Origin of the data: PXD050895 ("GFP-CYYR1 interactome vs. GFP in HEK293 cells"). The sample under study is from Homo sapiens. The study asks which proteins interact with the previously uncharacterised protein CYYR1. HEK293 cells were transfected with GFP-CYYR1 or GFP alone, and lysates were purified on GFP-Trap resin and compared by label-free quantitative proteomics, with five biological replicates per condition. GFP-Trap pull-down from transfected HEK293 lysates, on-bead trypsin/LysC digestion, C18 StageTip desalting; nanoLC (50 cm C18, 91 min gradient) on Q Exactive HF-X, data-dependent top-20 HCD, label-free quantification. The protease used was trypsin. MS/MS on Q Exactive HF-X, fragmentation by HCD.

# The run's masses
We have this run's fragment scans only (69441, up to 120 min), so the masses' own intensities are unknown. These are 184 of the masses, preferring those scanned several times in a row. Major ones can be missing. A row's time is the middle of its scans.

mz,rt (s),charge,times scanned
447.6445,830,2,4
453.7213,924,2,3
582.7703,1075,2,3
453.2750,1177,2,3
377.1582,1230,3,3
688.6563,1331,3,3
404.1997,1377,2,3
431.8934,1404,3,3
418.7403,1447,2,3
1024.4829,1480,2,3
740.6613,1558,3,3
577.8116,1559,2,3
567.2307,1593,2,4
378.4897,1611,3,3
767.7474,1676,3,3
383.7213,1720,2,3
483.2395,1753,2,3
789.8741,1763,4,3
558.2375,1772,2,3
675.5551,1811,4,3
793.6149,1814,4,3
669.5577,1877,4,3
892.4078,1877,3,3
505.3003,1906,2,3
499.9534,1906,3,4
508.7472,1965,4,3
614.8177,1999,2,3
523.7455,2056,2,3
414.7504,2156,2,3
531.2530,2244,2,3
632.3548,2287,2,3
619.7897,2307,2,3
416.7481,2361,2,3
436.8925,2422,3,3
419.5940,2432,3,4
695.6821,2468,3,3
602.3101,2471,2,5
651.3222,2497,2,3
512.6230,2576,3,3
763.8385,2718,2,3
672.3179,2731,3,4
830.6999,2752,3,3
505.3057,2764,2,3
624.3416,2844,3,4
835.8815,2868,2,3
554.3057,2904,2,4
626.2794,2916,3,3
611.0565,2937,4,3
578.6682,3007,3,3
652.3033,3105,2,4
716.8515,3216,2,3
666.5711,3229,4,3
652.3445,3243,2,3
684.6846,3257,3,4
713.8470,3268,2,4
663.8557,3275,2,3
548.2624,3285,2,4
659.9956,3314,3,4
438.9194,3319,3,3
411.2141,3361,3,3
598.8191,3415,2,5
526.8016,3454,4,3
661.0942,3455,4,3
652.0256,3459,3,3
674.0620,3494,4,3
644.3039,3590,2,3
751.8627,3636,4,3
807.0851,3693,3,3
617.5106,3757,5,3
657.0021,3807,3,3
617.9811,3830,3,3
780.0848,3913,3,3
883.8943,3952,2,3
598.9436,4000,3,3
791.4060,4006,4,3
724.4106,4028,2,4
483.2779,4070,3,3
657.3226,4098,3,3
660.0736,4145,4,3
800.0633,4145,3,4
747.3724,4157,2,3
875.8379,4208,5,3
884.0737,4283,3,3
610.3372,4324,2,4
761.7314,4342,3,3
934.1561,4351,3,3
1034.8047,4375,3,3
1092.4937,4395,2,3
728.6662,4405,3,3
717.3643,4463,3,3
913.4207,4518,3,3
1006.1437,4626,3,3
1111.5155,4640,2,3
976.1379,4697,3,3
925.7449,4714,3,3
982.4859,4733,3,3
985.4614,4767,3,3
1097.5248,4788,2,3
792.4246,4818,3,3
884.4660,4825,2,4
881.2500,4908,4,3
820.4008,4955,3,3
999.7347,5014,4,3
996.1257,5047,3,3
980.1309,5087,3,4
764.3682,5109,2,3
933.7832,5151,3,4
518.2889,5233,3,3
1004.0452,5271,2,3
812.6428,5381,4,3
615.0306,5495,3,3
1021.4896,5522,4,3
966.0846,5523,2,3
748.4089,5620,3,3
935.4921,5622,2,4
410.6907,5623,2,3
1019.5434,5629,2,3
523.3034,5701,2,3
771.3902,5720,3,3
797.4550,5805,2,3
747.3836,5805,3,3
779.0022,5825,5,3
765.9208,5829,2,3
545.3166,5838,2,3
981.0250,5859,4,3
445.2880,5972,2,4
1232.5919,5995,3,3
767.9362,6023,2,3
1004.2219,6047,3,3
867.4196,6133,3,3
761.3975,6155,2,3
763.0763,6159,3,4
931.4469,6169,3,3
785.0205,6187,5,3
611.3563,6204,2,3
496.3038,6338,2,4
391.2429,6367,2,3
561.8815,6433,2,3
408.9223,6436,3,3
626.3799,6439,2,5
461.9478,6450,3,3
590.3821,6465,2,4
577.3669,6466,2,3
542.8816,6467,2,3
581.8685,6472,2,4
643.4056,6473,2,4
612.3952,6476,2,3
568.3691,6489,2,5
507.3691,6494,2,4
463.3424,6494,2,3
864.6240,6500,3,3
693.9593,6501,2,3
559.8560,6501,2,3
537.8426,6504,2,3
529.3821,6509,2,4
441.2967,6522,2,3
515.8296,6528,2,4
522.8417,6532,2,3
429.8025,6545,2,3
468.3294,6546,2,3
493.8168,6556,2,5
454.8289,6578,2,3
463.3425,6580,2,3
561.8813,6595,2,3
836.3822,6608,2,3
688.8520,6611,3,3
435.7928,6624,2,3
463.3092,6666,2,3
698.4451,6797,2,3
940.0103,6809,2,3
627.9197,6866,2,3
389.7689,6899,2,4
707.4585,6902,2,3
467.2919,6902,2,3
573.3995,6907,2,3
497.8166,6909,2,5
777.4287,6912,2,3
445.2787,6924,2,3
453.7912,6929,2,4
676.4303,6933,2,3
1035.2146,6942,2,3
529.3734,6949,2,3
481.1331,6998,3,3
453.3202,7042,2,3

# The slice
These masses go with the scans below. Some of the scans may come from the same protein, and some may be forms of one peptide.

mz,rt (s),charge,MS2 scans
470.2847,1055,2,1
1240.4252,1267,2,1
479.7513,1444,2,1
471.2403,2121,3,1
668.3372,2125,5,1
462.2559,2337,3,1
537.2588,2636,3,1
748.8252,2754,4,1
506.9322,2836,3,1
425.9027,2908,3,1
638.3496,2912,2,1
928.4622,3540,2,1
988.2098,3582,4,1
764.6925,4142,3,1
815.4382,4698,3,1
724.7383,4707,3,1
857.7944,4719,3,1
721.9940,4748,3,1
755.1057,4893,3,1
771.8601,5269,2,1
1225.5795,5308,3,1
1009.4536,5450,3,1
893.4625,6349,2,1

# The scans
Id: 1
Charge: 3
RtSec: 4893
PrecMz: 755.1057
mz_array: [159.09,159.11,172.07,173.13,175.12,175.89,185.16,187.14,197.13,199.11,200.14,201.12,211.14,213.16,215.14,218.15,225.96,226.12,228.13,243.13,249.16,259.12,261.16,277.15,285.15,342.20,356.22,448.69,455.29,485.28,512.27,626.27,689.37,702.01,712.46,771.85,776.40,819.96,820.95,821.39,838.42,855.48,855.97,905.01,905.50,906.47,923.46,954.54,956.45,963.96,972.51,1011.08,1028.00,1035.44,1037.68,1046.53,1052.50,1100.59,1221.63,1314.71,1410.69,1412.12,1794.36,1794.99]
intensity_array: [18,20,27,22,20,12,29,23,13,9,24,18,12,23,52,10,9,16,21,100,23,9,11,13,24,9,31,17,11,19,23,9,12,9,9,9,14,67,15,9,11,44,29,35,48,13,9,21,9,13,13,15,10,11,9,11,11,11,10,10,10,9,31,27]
Putative peptide: IELVVAPAGVTLKEANEILQR
Estimated probability: 0.90
Annotated peaks: 175.12 [y1], 215.14 [a2], 226.12 [PAG internal], 228.13 [AGV internal], 243.13 [b2], 356.22 [b3], 455.29 [b4], 819.96 [y15 2+], 855.48 [y16 2+], 905.01 [y17 2+], 954.54 [y18 2+], 972.51 [y8], 1011.08 [y19 2+], 1100.59 [y9]

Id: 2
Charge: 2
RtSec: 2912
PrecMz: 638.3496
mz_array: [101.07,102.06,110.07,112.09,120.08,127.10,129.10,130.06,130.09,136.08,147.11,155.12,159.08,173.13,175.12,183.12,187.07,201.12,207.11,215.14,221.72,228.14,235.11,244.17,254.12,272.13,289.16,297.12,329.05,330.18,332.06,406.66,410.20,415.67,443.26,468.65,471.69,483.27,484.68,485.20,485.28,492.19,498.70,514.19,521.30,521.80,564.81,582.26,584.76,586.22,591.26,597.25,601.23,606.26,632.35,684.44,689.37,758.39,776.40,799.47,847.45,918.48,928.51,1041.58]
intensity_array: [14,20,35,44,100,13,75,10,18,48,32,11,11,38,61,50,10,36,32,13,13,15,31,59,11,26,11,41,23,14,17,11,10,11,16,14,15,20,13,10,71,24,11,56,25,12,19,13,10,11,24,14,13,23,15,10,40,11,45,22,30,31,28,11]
Putative peptide: FSIEDLKAQPK
Estimated probability: 0.99
Annotated peaks: 101.07 [immonium Q], 102.06 [immonium E], 120.08 [immonium F], 129.10 [y1-H2O], 130.09 [y1-NH3], 147.11 [y1], 207.11 [a2], 235.11 [b2], 244.17 [y2], 330.18 [b3-H2O], 443.26 [y4], 521.30 [y9 2+], 564.81 [y10 2+], 684.44 [y6], 799.47 [y7], 928.51 [y8], 1041.58 [y9]

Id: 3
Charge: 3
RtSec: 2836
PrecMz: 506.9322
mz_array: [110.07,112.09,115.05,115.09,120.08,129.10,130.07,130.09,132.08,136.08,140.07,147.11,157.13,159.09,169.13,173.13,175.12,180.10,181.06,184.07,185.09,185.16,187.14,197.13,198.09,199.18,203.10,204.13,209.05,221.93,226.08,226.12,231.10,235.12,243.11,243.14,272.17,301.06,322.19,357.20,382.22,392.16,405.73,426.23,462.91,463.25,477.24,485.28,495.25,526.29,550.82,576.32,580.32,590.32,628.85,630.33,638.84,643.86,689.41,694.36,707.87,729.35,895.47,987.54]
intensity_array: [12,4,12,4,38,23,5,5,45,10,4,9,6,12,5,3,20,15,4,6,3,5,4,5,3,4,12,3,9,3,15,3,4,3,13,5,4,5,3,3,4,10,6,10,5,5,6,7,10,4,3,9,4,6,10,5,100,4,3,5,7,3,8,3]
Putative peptide: NQPQRPESFLFR
Estimated probability: 0.99
Annotated peaks: 112.09 [immonium R-NH3], 120.08 [immonium F], 175.12 [y1], 226.08 [b2-NH3], 243.11 [b2], 322.19 [y2], 382.22 [PQR internal], 426.23 [y10 3+], 526.29 [y8 2+], 590.32 [y9 2+], 630.33 [y10-NH3 2+], 638.84 [y10 2+], 694.36 [y11-NH3 2+], 895.47 [y7]

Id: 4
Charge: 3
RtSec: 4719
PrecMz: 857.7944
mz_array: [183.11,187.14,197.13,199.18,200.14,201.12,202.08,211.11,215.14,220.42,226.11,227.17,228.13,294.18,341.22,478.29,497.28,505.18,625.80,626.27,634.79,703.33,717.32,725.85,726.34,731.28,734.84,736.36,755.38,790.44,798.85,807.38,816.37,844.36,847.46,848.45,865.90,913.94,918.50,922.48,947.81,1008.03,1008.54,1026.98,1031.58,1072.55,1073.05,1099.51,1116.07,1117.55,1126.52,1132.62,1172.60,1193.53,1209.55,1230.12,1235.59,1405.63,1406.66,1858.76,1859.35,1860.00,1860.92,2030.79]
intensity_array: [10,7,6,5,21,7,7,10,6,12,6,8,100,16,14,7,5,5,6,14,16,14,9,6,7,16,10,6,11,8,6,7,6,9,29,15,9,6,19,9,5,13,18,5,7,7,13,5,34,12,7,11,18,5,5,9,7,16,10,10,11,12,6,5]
Putative peptide: INISEGNCPERIITLAGPTNAIFK
Estimated probability: 0.90
Annotated peaks: 183.11 [IS-H2O internal], 187.14 [IT-CO internal], 197.13 [IT-H2O internal], 199.18 [II-CO internal], 200.14 [a2], 201.12 [IS internal], 211.11 [b2-NH3], 215.14 [IT internal], 226.11 [AGP internal], 227.17 [II internal], 228.13 [b2], 294.18 [y2], 341.22 [b3], 478.29 [y4], 790.44 [y7], 847.46 [y8], 918.50 [y9], 1008.03 [y19 2+], 1031.58 [y10], 1072.55 [y20 2+], 1073.05 [y20 2+ iso1], 1116.07 [y21 2+], 1132.62 [y11], 1172.60 [y22 2+], 1860.92 [b18-H2O]

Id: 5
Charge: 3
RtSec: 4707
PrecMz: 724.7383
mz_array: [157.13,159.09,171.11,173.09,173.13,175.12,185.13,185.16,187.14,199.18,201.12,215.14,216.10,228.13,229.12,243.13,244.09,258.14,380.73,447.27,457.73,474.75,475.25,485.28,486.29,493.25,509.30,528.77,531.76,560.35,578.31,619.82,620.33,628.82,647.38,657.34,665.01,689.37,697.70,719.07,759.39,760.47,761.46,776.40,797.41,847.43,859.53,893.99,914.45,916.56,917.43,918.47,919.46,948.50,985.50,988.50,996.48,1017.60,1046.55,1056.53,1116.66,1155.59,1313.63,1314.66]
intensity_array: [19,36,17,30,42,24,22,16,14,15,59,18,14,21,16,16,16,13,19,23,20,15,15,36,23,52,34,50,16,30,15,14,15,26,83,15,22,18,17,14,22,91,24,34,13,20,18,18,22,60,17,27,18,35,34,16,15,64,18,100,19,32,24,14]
Putative peptide: SLDRALEEAAVTGVLSLSGRK
Estimated probability: 0.99
Annotated peaks: 157.13 [AL-CO internal], 171.11 [AV internal], 173.13 [a2], 185.13 [AL internal], 201.12 [b2], 215.14 [LE-CO internal], 229.12 [LD internal], 243.13 [LE internal], 258.14 [VTG internal], 380.73 [y7 2+], 447.27 [y4], 457.73 [b8 2+], 493.25 [b9 2+], 509.30 [y10 2+], 528.77 [b10 2+], 560.35 [y5], 578.31 [b11 2+], 619.82 [b12-H2O 2+], 628.82 [b12 2+], 647.38 [y6], 657.34 [b13 2+], 719.07 [p-NH3 3+], 760.47 [y7], 859.53 [y8], 914.45 [b8], 916.56 [y9], 985.50 [b9], 1017.60 [y10], 1056.53 [b10], 1116.66 [y11], 1155.59 [b11]

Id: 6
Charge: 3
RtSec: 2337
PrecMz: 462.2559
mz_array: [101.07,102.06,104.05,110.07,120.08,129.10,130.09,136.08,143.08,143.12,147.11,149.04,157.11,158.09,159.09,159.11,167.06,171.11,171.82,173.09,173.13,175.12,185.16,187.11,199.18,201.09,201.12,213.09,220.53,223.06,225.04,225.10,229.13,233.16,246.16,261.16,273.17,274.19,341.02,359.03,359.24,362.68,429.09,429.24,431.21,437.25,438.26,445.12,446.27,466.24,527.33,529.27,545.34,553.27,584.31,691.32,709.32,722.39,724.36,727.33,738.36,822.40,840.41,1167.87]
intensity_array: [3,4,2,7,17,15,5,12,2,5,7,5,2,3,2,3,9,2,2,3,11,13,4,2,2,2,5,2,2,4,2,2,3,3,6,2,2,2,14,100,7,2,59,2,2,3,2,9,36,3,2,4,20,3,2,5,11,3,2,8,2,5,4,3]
Putative peptide: GISHASSSIVSLAR
Estimated probability: 0.99
Annotated peaks: 110.07 [immonium H], 143.12 [a2], 157.11 [y1-H2O], 158.09 [y1-NH3], 171.11 [b2], 175.12 [y1], 229.13 [y2-NH3], 246.16 [y2], 273.17 [y5 2+], 359.24 [y3], 429.24 [y4-NH3], 446.27 [y4], 466.24 [b5], 527.33 [y5-H2O], 545.34 [y5], 553.27 [b6], 709.32 [b8-H2O], 727.33 [b8], 822.40 [b9-H2O]

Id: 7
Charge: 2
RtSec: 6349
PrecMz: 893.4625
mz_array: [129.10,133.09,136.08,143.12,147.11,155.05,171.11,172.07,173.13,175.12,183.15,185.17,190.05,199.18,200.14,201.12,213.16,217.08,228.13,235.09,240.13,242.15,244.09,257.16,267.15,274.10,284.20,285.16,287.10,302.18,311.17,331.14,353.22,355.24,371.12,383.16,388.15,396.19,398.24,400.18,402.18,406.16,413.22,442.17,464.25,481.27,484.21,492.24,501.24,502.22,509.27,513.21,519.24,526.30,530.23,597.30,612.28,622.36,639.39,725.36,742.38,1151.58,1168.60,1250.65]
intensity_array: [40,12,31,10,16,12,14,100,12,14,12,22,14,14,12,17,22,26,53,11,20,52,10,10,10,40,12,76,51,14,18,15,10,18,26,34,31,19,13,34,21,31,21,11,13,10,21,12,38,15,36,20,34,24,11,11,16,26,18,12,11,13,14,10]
Putative peptide: GNLQLLQNCLAVLNGDT
Estimated probability: 0.98
Annotated peaks: 143.12 [AV-CO internal], 155.05 [b2-NH3], 171.11 [AV internal], 172.07 [b2], 185.17 [VL-CO internal], 200.14 [NL-CO internal], 213.16 [VL internal], 217.08 [y2-H2O], 228.13 [NL internal], 235.09 [y2], 242.15 [LQ internal], 257.16 [a3], 267.15 [b3-H2O], 274.10 [y3-H2O], 284.20 [LAV internal], 285.16 [b3], 287.10 [NGD internal], 331.14 [NCL internal], 355.24 [LQL internal], 388.15 [y4-H2O], 396.19 [b4-NH3], 400.18 [LNGD internal], 402.18 [NCLA internal], 406.16 [y4], 413.22 [b4], 501.24 [y5-H2O], 502.22 [y5-NH3], 509.27 [b5-NH3], 519.24 [y5], 526.30 [b5], 622.36 [b6-NH3], 639.39 [b6], 1151.58 [b11-NH3], 1168.60 [b11], 1250.65 [b12-NH3]

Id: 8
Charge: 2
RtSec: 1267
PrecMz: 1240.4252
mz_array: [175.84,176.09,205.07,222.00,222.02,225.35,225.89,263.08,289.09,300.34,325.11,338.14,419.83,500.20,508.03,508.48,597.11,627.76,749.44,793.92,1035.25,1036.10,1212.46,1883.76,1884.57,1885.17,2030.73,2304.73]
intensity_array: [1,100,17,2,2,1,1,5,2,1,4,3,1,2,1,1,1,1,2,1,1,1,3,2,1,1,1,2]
Putative peptide: none found

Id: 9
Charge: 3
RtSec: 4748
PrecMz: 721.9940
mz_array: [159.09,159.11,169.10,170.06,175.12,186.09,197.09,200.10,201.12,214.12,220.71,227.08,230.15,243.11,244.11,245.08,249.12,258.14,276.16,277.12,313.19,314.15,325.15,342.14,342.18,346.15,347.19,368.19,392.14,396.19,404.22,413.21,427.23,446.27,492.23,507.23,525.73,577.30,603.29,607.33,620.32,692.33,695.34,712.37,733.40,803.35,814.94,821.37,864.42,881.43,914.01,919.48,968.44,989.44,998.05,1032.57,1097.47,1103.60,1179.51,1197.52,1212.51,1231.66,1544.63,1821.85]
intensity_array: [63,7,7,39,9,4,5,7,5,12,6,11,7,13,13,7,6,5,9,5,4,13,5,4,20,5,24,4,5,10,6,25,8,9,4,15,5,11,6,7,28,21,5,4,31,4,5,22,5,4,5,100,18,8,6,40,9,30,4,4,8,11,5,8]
Putative peptide: WGFTKFNADEFEDMVAEK
Estimated probability: 0.99
Annotated peaks: 159.09 [immonium W], 244.11 [b2], 258.14 [y2-H2O], 276.16 [y2], 347.19 [y3], 392.14 [DEF internal], 446.27 [y4], 492.23 [b4], 525.73 [b9-NH3 2+], 577.30 [y5], 603.29 [b5-NH3], 620.32 [b5], 692.33 [y6], 803.35 [y7-H2O], 821.37 [y7], 881.43 [b7], 968.44 [y8], 989.44 [y17 2+], 1097.47 [y9], 1179.51 [b10-NH3], 1212.51 [y10], 1544.63 [y13]
Apparently also in the isolation window: VNQAIWLLCTGAR (2+, m/z 722.89): 175.12 [y1], 214.12 [b2], 342.18 [b3], 404.22 [y4], 413.21 [b4], 507.23 [y5], 733.40 [y7], 919.48 [y8], 1032.57 [y9], 1103.60 [y10], 1231.66 [y11]

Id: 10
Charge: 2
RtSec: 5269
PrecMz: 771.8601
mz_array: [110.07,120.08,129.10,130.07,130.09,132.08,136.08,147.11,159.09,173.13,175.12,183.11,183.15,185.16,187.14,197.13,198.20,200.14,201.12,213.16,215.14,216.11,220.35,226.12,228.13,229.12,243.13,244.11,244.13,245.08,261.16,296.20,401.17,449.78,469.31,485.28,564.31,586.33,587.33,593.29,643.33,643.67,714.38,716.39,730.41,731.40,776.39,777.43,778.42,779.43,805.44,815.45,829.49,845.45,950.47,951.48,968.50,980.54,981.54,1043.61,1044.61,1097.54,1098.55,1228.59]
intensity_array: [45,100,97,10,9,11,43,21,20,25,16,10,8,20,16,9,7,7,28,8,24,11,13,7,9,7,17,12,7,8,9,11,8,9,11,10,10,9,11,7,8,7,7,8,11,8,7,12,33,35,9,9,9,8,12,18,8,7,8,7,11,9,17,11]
Putative peptide: GWDDTYVLSDMLK
Estimated probability: 0.90
Annotated peaks: 129.10 [y1-H2O], 130.09 [y1-NH3], 136.08 [immonium Y], 147.11 [y1], 159.09 [immonium W], 216.11 [a2], 244.11 [b2], 593.29 [y5], 805.44 [y7], 951.48 [y8-NH3], 968.50 [y8]

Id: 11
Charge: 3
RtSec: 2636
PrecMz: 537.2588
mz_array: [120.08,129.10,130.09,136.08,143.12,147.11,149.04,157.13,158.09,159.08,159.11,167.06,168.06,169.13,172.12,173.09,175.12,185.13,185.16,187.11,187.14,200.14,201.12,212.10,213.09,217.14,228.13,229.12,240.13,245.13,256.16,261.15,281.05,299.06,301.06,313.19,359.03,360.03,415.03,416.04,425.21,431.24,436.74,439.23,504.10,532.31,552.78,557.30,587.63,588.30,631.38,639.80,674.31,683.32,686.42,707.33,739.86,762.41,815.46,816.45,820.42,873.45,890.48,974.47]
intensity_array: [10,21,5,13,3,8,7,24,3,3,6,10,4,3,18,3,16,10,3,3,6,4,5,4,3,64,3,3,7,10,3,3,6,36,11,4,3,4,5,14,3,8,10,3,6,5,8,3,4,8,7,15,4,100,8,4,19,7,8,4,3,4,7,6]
Putative peptide: MLSCAGADRLQTGMR
Estimated probability: 0.99
Annotated peaks: 158.09 [y1-NH3], 159.08 [TG internal], 175.12 [y1], 201.12 [LS internal], 217.14 [a2], 245.13 [b2], 431.24 [y7 2+], 552.78 [y10 2+], 588.30 [y11 2+], 639.80 [y12 2+], 674.31 [y13-H2O 2+], 683.32 [y13 2+], 739.86 [y14 2+]

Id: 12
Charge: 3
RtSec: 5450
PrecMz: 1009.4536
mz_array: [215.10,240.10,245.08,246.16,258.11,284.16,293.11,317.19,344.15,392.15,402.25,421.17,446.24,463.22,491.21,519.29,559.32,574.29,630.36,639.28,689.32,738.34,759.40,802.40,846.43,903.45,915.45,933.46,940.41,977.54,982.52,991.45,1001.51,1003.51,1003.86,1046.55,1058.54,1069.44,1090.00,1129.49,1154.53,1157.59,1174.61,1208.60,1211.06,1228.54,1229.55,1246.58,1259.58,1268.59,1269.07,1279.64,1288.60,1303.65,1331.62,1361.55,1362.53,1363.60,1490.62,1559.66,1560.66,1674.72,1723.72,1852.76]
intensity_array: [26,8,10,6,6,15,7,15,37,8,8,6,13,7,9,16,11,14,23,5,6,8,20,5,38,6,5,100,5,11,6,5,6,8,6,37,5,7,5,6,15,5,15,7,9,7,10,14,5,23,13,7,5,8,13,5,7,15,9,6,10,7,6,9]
Putative peptide: VDEFPLCGHMVSDEYEQLSSEALEAAR at M+1
Estimated probability: 0.85
Annotated peaks: 215.10 [b2], 240.10 [EQ-H2O internal], 245.08 [DE internal], 246.16 [y2], 258.11 [EQ internal], 293.11 [EY internal], 317.19 [y3], 344.15 [b3], 392.15 [DEF internal], 421.17 [YEQ internal], 446.24 [y4], 463.22 [a4], 491.21 [b4], 559.32 [y5], 630.36 [y6], 639.28 [PLCGHM internal], 759.40 [y7], 846.43 [y8], 915.45 [y9-H2O], 933.46 [y9], 1046.55 [y10], 1129.49 [b10], 1157.59 [y11-NH3], 1174.61 [y11], 1228.54 [b11], 1303.65 [y12], 1559.66 [b14], 1560.66 [b14 iso1]

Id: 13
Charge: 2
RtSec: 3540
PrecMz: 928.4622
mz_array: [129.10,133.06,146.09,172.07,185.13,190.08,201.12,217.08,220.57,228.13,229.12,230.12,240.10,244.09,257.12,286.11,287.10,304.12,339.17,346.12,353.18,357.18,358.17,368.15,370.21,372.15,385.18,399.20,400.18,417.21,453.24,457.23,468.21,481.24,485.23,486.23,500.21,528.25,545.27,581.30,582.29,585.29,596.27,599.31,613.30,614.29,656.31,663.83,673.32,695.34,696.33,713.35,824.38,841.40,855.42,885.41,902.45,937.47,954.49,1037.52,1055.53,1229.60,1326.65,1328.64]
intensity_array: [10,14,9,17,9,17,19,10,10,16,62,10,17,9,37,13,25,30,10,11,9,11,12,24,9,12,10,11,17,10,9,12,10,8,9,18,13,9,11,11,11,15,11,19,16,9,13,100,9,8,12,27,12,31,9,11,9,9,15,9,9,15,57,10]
Putative peptide: VEIDQQQLTQQQLNGN
Estimated probability: 0.99
Annotated peaks: 133.06 [y1], 172.07 [y2-H2O], 190.08 [y2], 201.12 [a2], 229.12 [b2], 286.11 [y3-H2O], 287.10 [y3-NH3], 304.12 [y3], 357.18 [IDQ internal], 358.17 [TQQ internal], 370.21 [QQL internal], 372.15 [DQQ internal], 385.18 [QQQ internal], 399.20 [y4-H2O], 400.18 [y4-NH3], 417.21 [y4], 457.23 [b4], 485.23 [IDQQ internal], 486.23 [TQQQ internal], 500.21 [DQQQ internal], 528.25 [y5-NH3], 545.27 [y5], 585.29 [b5], 673.32 [y6], 695.34 [b6-H2O], 713.35 [b6], 824.38 [b7-NH3], 841.40 [b7], 885.41 [y8-NH3], 937.47 [b8-NH3], 954.49 [b8], 1037.52 [b9-H2O], 1055.53 [b9]

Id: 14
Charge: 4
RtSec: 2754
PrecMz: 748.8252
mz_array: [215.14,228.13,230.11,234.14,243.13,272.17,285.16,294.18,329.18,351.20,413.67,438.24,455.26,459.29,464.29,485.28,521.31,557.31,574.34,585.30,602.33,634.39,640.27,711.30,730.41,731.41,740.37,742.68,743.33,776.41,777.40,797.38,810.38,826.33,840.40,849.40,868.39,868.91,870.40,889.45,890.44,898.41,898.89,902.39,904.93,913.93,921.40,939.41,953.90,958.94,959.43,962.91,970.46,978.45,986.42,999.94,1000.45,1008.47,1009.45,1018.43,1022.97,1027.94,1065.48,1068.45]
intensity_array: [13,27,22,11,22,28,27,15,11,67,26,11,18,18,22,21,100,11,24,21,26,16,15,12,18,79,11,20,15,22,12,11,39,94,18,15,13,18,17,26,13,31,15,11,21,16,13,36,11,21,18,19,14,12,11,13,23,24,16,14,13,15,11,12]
Putative peptide: TAHNSEADLEES(ph)FNEHELEPSSPKSK
Estimated probability: 0.65
Also possible: TAHNSEADLEESFNEHELEPSS(ph)PKSK 0.10
Localization is not certain.
Annotated peaks under the best match: 234.14 [y2], 413.67 [b8 2+], 459.29 [y4], 640.27 [b6], 711.30 [b7], 730.41 [y7], 826.33 [b8], 849.40 [y15-H3PO4 2+], 898.41 [y15 2+], 913.93 [y16-H3PO4 2+], 921.40 [b9-H2O], 939.41 [b9], 953.90 [y16-H2O 2+], 962.91 [y16 2+], 978.45 [y17-H3PO4 2+], 1018.43 [b18-H3PO4 2+], 1068.45 [b10]

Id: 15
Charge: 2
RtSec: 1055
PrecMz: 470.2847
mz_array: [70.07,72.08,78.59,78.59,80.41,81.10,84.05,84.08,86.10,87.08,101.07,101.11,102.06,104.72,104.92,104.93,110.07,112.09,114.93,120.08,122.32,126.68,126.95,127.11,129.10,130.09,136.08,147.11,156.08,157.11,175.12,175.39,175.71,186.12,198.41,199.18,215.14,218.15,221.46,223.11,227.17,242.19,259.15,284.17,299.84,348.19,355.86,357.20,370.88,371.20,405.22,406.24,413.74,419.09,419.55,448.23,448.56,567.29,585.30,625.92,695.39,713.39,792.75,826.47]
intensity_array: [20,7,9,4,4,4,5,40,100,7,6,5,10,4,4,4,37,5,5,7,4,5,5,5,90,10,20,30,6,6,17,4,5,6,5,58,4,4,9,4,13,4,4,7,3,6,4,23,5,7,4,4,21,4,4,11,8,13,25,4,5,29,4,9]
Putative peptide: LLKDVSHK
Estimated probability: 0.99
Annotated peaks: 72.08 [immonium V], 84.08 [immonium K-NH3], 86.10 [immonium L/I], 101.11 [immonium K], 110.07 [immonium H], 129.10 [y1-H2O], 130.09 [y1-NH3], 147.11 [y1], 199.18 [a2], 227.17 [b2], 284.17 [y2], 348.19 [y6-H2O 2+], 357.20 [y6 2+], 371.20 [y3], 413.74 [y7 2+], 567.29 [y5-H2O], 585.30 [y5], 695.39 [y6-H2O], 713.39 [y6], 826.47 [y7]

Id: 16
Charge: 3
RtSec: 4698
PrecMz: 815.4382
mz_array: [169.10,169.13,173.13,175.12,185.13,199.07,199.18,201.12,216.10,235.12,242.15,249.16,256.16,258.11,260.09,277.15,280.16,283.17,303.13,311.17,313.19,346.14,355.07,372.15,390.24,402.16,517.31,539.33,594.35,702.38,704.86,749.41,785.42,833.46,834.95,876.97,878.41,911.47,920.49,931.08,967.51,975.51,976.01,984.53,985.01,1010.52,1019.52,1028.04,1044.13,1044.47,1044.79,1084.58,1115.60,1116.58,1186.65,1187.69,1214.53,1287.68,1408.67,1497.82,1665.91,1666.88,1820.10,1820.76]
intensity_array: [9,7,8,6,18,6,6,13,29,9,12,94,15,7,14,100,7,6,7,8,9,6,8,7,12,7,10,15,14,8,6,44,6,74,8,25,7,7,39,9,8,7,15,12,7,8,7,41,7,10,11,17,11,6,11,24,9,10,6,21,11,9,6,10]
Putative peptide: YLLSQSSPAPLTAAEEELRQIK
Estimated probability: 0.90
Annotated peaks: 169.10 [PA internal], 173.13 [LS-CO internal], 201.12 [LS internal], 216.10 [SQ internal], 242.15 [QI internal], 249.16 [a2], 277.15 [b2], 303.13 [SQS internal], 390.24 [b3], 749.41 [y13 2+], 833.46 [y15 2+], 876.97 [y16 2+], 920.49 [y17 2+], 975.51 [y18-H2O 2+], 976.01 [y18-NH3 2+], 984.53 [y18 2+], 1019.52 [y19-NH3 2+], 1028.04 [y19 2+], 1084.58 [y20 2+], 1115.60 [y9], 1186.65 [y10], 1287.68 [y11], 1497.82 [y13], 1665.91 [y15]

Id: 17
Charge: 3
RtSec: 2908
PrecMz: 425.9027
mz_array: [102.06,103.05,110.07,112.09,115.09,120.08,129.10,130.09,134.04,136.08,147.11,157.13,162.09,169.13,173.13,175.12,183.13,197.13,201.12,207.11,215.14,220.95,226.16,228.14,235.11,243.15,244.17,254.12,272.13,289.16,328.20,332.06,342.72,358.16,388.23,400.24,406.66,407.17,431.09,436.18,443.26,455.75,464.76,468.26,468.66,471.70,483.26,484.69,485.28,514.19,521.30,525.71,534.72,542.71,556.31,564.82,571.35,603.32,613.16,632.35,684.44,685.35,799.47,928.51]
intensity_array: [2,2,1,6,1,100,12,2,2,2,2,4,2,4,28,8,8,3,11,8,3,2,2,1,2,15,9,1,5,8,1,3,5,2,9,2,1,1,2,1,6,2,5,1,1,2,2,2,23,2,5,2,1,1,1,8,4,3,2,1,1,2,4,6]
The same neutral mass as scan 2, in a different charge state and at about the same time. Shared peaks include that scan's y1, y2, y4, y6, y7, y8, y9 2+ and y10 2+.
Putative peptide: FSIEDLKAQPK
Estimated probability: 0.99
Annotated peaks: 102.06 [immonium E], 120.08 [immonium F], 129.10 [y1-H2O], 130.09 [y1-NH3], 147.11 [y1], 173.13 [SI-CO internal], 201.12 [SI internal], 207.11 [a2], 226.16 [y2-H2O], 235.11 [b2], 244.17 [y2], 328.20 [KAQ internal], 342.72 [y6 2+], 358.16 [IED internal], 400.24 [y7 2+], 443.26 [y4], 455.75 [y8-H2O 2+], 464.76 [y8 2+], 521.30 [y9 2+], 556.31 [y10-NH3 2+], 564.82 [y10 2+], 571.35 [y5], 684.44 [y6], 799.47 [y7], 928.51 [y8]

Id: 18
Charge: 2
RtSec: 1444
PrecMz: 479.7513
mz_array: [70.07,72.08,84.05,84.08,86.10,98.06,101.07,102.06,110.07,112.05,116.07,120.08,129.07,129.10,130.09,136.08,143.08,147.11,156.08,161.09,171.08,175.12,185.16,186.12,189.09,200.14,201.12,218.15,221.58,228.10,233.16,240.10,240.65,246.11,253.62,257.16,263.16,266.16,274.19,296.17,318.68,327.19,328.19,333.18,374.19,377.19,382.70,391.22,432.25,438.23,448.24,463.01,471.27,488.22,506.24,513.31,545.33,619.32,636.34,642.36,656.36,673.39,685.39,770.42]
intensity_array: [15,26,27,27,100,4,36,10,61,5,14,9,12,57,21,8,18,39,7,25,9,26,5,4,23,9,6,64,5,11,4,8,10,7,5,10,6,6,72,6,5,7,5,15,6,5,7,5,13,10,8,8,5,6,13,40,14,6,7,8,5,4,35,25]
Putative peptide: STGAEPGLAR
Estimated probability: 0.99
Annotated peaks: 70.07 [immonium P], 84.05 [immonium E-H2O], 86.10 [immonium L/I], 102.06 [immonium E], 161.09 [a2], 171.08 [b2-H2O], 175.12 [y1], 189.09 [b2], 228.10 [b3-H2O], 246.11 [b3], 257.16 [y5 2+], 513.31 [y5], 642.36 [y6], 770.42 [y8]
Apparently also in the isolation window: HKELQQQLVDAK (3+, m/z 479.60): 147.11 [y1], 218.15 [y2], 266.16 [b2], 333.18 [y3], 432.25 [y4], 545.33 [y5], 673.39 [y6]

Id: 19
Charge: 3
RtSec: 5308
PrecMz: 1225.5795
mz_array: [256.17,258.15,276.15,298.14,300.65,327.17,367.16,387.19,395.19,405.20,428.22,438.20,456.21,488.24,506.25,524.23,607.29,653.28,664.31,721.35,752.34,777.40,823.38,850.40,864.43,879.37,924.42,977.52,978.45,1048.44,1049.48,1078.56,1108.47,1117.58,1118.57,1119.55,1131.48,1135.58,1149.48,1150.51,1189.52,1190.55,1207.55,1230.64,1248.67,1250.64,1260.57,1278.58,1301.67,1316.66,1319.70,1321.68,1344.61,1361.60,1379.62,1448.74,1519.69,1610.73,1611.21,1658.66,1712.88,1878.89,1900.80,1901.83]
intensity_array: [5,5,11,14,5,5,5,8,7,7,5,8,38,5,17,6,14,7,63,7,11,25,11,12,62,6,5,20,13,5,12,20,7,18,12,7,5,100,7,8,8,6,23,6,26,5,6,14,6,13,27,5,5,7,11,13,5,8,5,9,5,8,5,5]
Putative peptide: ASAPEPPAEEEVATGTTSASDDLEALGTLSLGTTEEK
Estimated probability: 0.99
Annotated peaks: 258.15 [y2-H2O], 276.15 [y2], 298.14 [APE internal], 327.17 [b4], 387.19 [y3-H2O], 395.19 [APEP internal], 405.20 [y3], 428.22 [a5], 438.20 [b5-H2O], 456.21 [b5], 506.25 [y4], 524.23 [PPAEE internal], 607.29 [y5], 653.28 [PPAEEE internal], 664.31 [y6], 721.35 [b8], 777.40 [y7], 850.40 [b9], 864.43 [y8], 977.52 [y9], 1078.56 [y10], 1108.47 [b11], 1117.58 [y11-H2O], 1118.57 [y11-NH3], 1135.58 [y11], 1189.52 [b12-H2O], 1190.55 [y24-NH3 2+], 1207.55 [b12], 1248.67 [y12], 1260.57 [b13-H2O], 1278.58 [b13], 1319.70 [y13], 1361.60 [b14-H2O], 1379.62 [b14], 1448.74 [y14], 1519.69 [b16-H2O], 1878.89 [y18]

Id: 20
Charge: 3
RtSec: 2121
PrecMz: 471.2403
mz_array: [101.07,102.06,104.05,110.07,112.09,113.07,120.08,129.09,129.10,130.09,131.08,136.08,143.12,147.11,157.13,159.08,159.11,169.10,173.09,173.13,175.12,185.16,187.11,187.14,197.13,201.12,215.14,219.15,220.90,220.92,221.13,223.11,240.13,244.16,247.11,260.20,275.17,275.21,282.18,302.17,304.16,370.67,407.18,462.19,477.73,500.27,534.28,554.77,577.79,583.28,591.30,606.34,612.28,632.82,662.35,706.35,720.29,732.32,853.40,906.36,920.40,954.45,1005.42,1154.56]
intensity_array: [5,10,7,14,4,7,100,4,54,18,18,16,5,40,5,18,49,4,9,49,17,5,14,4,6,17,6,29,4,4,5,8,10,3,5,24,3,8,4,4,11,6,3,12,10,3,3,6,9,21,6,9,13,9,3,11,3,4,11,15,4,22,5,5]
Putative peptide: ASVSITFDNSDKK
Estimated probability: 0.99
Annotated peaks: 120.08 [immonium F], 129.10 [y1-H2O], 130.09 [y1-NH3], 131.08 [a2], 147.11 [y1], 159.08 [b2], 187.11 [y3-NH3 2+], 240.13 [b3-H2O], 275.21 [y2], 302.17 [SIT internal], 477.73 [y8 2+], 534.28 [y9 2+], 577.79 [y10 2+], 591.30 [y5], 706.35 [y6], 853.40 [y7], 954.45 [y8], 1154.56 [y10]

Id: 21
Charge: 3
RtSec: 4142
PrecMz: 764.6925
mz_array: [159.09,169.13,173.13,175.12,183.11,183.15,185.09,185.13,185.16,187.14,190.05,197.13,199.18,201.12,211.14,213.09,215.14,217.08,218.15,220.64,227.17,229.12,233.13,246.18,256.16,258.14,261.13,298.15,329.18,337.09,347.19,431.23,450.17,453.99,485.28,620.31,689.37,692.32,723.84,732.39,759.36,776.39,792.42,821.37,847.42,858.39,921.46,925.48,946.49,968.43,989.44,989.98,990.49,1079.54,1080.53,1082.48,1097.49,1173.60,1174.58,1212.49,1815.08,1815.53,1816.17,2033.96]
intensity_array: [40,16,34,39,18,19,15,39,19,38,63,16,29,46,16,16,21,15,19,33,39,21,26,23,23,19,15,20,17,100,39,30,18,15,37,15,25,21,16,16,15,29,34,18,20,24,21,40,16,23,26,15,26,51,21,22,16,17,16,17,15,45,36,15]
Relative to scan 9, this peptide measures about 128.10 Da heavier. The peaks in common include scan 9's y3, y6, y7, y8, y9, y10 and y17 2+. Shifted by that mass: that scan's b4 to 620.31 (b5 here).
Putative peptide: KWGFTKFNADEFEDMVAEK
Estimated probability: 0.99
Annotated peaks: 159.09 [immonium W], 258.14 [y2-H2O], 298.15 [b2-NH3], 329.18 [y3-H2O], 347.19 [y3], 620.31 [b5], 692.32 [y6], 821.37 [y7], 858.39 [b14 2+], 968.43 [y8], 989.44 [y17 2+], 1082.48 [y18 2+], 1097.49 [y9], 1212.49 [y10]

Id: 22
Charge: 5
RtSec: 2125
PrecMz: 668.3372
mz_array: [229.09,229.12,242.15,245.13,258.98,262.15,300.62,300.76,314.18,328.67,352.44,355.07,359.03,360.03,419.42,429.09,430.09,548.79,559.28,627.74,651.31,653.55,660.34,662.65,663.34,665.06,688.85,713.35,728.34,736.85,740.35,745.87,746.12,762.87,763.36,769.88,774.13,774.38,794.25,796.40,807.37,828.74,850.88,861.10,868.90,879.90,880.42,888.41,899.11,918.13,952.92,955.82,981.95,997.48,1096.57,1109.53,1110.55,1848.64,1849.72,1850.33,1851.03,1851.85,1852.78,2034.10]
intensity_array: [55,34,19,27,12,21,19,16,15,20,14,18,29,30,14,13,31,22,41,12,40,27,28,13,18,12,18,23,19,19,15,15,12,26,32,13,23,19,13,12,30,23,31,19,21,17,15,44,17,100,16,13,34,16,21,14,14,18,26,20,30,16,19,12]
Putative peptide: IMNGGIGGGPPPAKKPEPDAREEQPTGPPAESR
Estimated probability: 0.90
Annotated peaks: 229.09 [NGG internal], 245.13 [b2], 262.15 [y2], 328.67 [y6 2+], 559.28 [y5], 713.35 [y7], 740.35 [y20 3+], 762.87 [y14 2+], 763.36 [y14 2+ iso1], 796.40 [y22 3+], 828.74 [y23 3+], 861.10 [y24 3+], 868.90 [y16 2+], 899.11 [y26 3+], 918.13 [y27 3+], 955.82 [y28 3+], 981.95 [y18 2+]

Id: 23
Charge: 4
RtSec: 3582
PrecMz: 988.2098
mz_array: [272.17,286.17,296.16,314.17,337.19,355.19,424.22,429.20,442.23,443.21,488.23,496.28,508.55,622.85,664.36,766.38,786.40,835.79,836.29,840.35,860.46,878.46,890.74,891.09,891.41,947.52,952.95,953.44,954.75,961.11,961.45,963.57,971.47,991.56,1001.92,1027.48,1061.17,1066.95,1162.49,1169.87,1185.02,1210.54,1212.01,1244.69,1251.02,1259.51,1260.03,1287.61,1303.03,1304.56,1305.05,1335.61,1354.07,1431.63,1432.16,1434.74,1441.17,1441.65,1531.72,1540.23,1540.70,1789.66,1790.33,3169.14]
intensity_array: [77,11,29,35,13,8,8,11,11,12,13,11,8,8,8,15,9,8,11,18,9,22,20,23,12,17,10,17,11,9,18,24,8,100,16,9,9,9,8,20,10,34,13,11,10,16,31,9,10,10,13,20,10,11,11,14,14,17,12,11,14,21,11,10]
Putative peptide: not identified

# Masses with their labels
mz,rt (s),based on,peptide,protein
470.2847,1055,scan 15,LLKDVSHK,METTL13
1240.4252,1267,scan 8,unknown,-
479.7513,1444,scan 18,STGAEPGLAR,OTUD7B (or a close relative)
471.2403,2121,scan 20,ASVSITFDNSDKK,SMC2
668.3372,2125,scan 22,IMNGGIGGGPPPAKKPEPDAREEQPTGPPAESR,OTUD7B
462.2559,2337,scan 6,GISHASSSIVSLAR,OTUD7B
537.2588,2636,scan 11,MLSCAGADRLQTGMR,RPL10 (or a close relative)
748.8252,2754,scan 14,TAHNSEADLEES(ph)FNEHELEPSSPKSK (uncertain),"PHF6, if the peptide is right"
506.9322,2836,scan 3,NQPQRPESFLFR,LRCH3
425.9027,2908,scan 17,FSIEDLKAQPK,THYN1
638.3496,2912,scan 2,FSIEDLKAQPK,THYN1
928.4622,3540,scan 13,VEIDQQQLTQQQLNGN,PHF6
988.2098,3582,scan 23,unknown,-
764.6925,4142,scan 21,KWGFTKFNADEFEDMVAEK,RPL10
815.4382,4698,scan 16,YLLSQSSPAPLTAAEEELRQIK,TWF1
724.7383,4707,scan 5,SLDRALEEAAVTGVLSLSGRK,LRCH3
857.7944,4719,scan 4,INISEGNCPERIITLAGPTNAIFK,PCBP2
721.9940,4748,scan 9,WGFTKFNADEFEDMVAEK,RPL10
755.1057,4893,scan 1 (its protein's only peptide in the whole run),IELVVAPAGVTLKEANEILQR,IMPDH1 (rests on one peptide)
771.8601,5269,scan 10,GWDDTYVLSDMLK,METTL13
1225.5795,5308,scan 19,ASAPEPPAEEEVATGTTSASDDLEALGTLSLGTTEEK,NCKIPSD
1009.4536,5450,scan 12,VDEFPLCGHMVSDEYEQLSSEALEAAR at M+1,RPL10
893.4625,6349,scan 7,GNLQLLQNCLAVLNGDT,SNX6

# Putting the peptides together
- Scans 3 and 5: 2 peptides of DISP complex protein LRCH3 (LRCH3, Q96II8). These scans cover residues 48-68 and 604-615 of its 777 residues.
- Scans 6, 18 and 22: 3 peptides of OTU domain-containing protein 7B (OTUD7B, Q6GQQ9). These scans cover residues 15-24, 98-111 and 652-684 of its 843 residues. 1 of the peptides could also come from a close relative.
- Scans 9, 11, 12 and 21: 4 peptides of Large ribosomal subunit protein uL16 (RPL10, P27635). These scans cover residues 43-69, 102-116 and 170-188 of its 214 residues. 1 of the peptides could also come from a close relative.
- Scans 10 and 15: 2 peptides of eEF1A lysine and N-terminal methyltransferase (METTL13, Q8N6R0). These scans cover residues 429-436 and 682-694 of its 699 residues.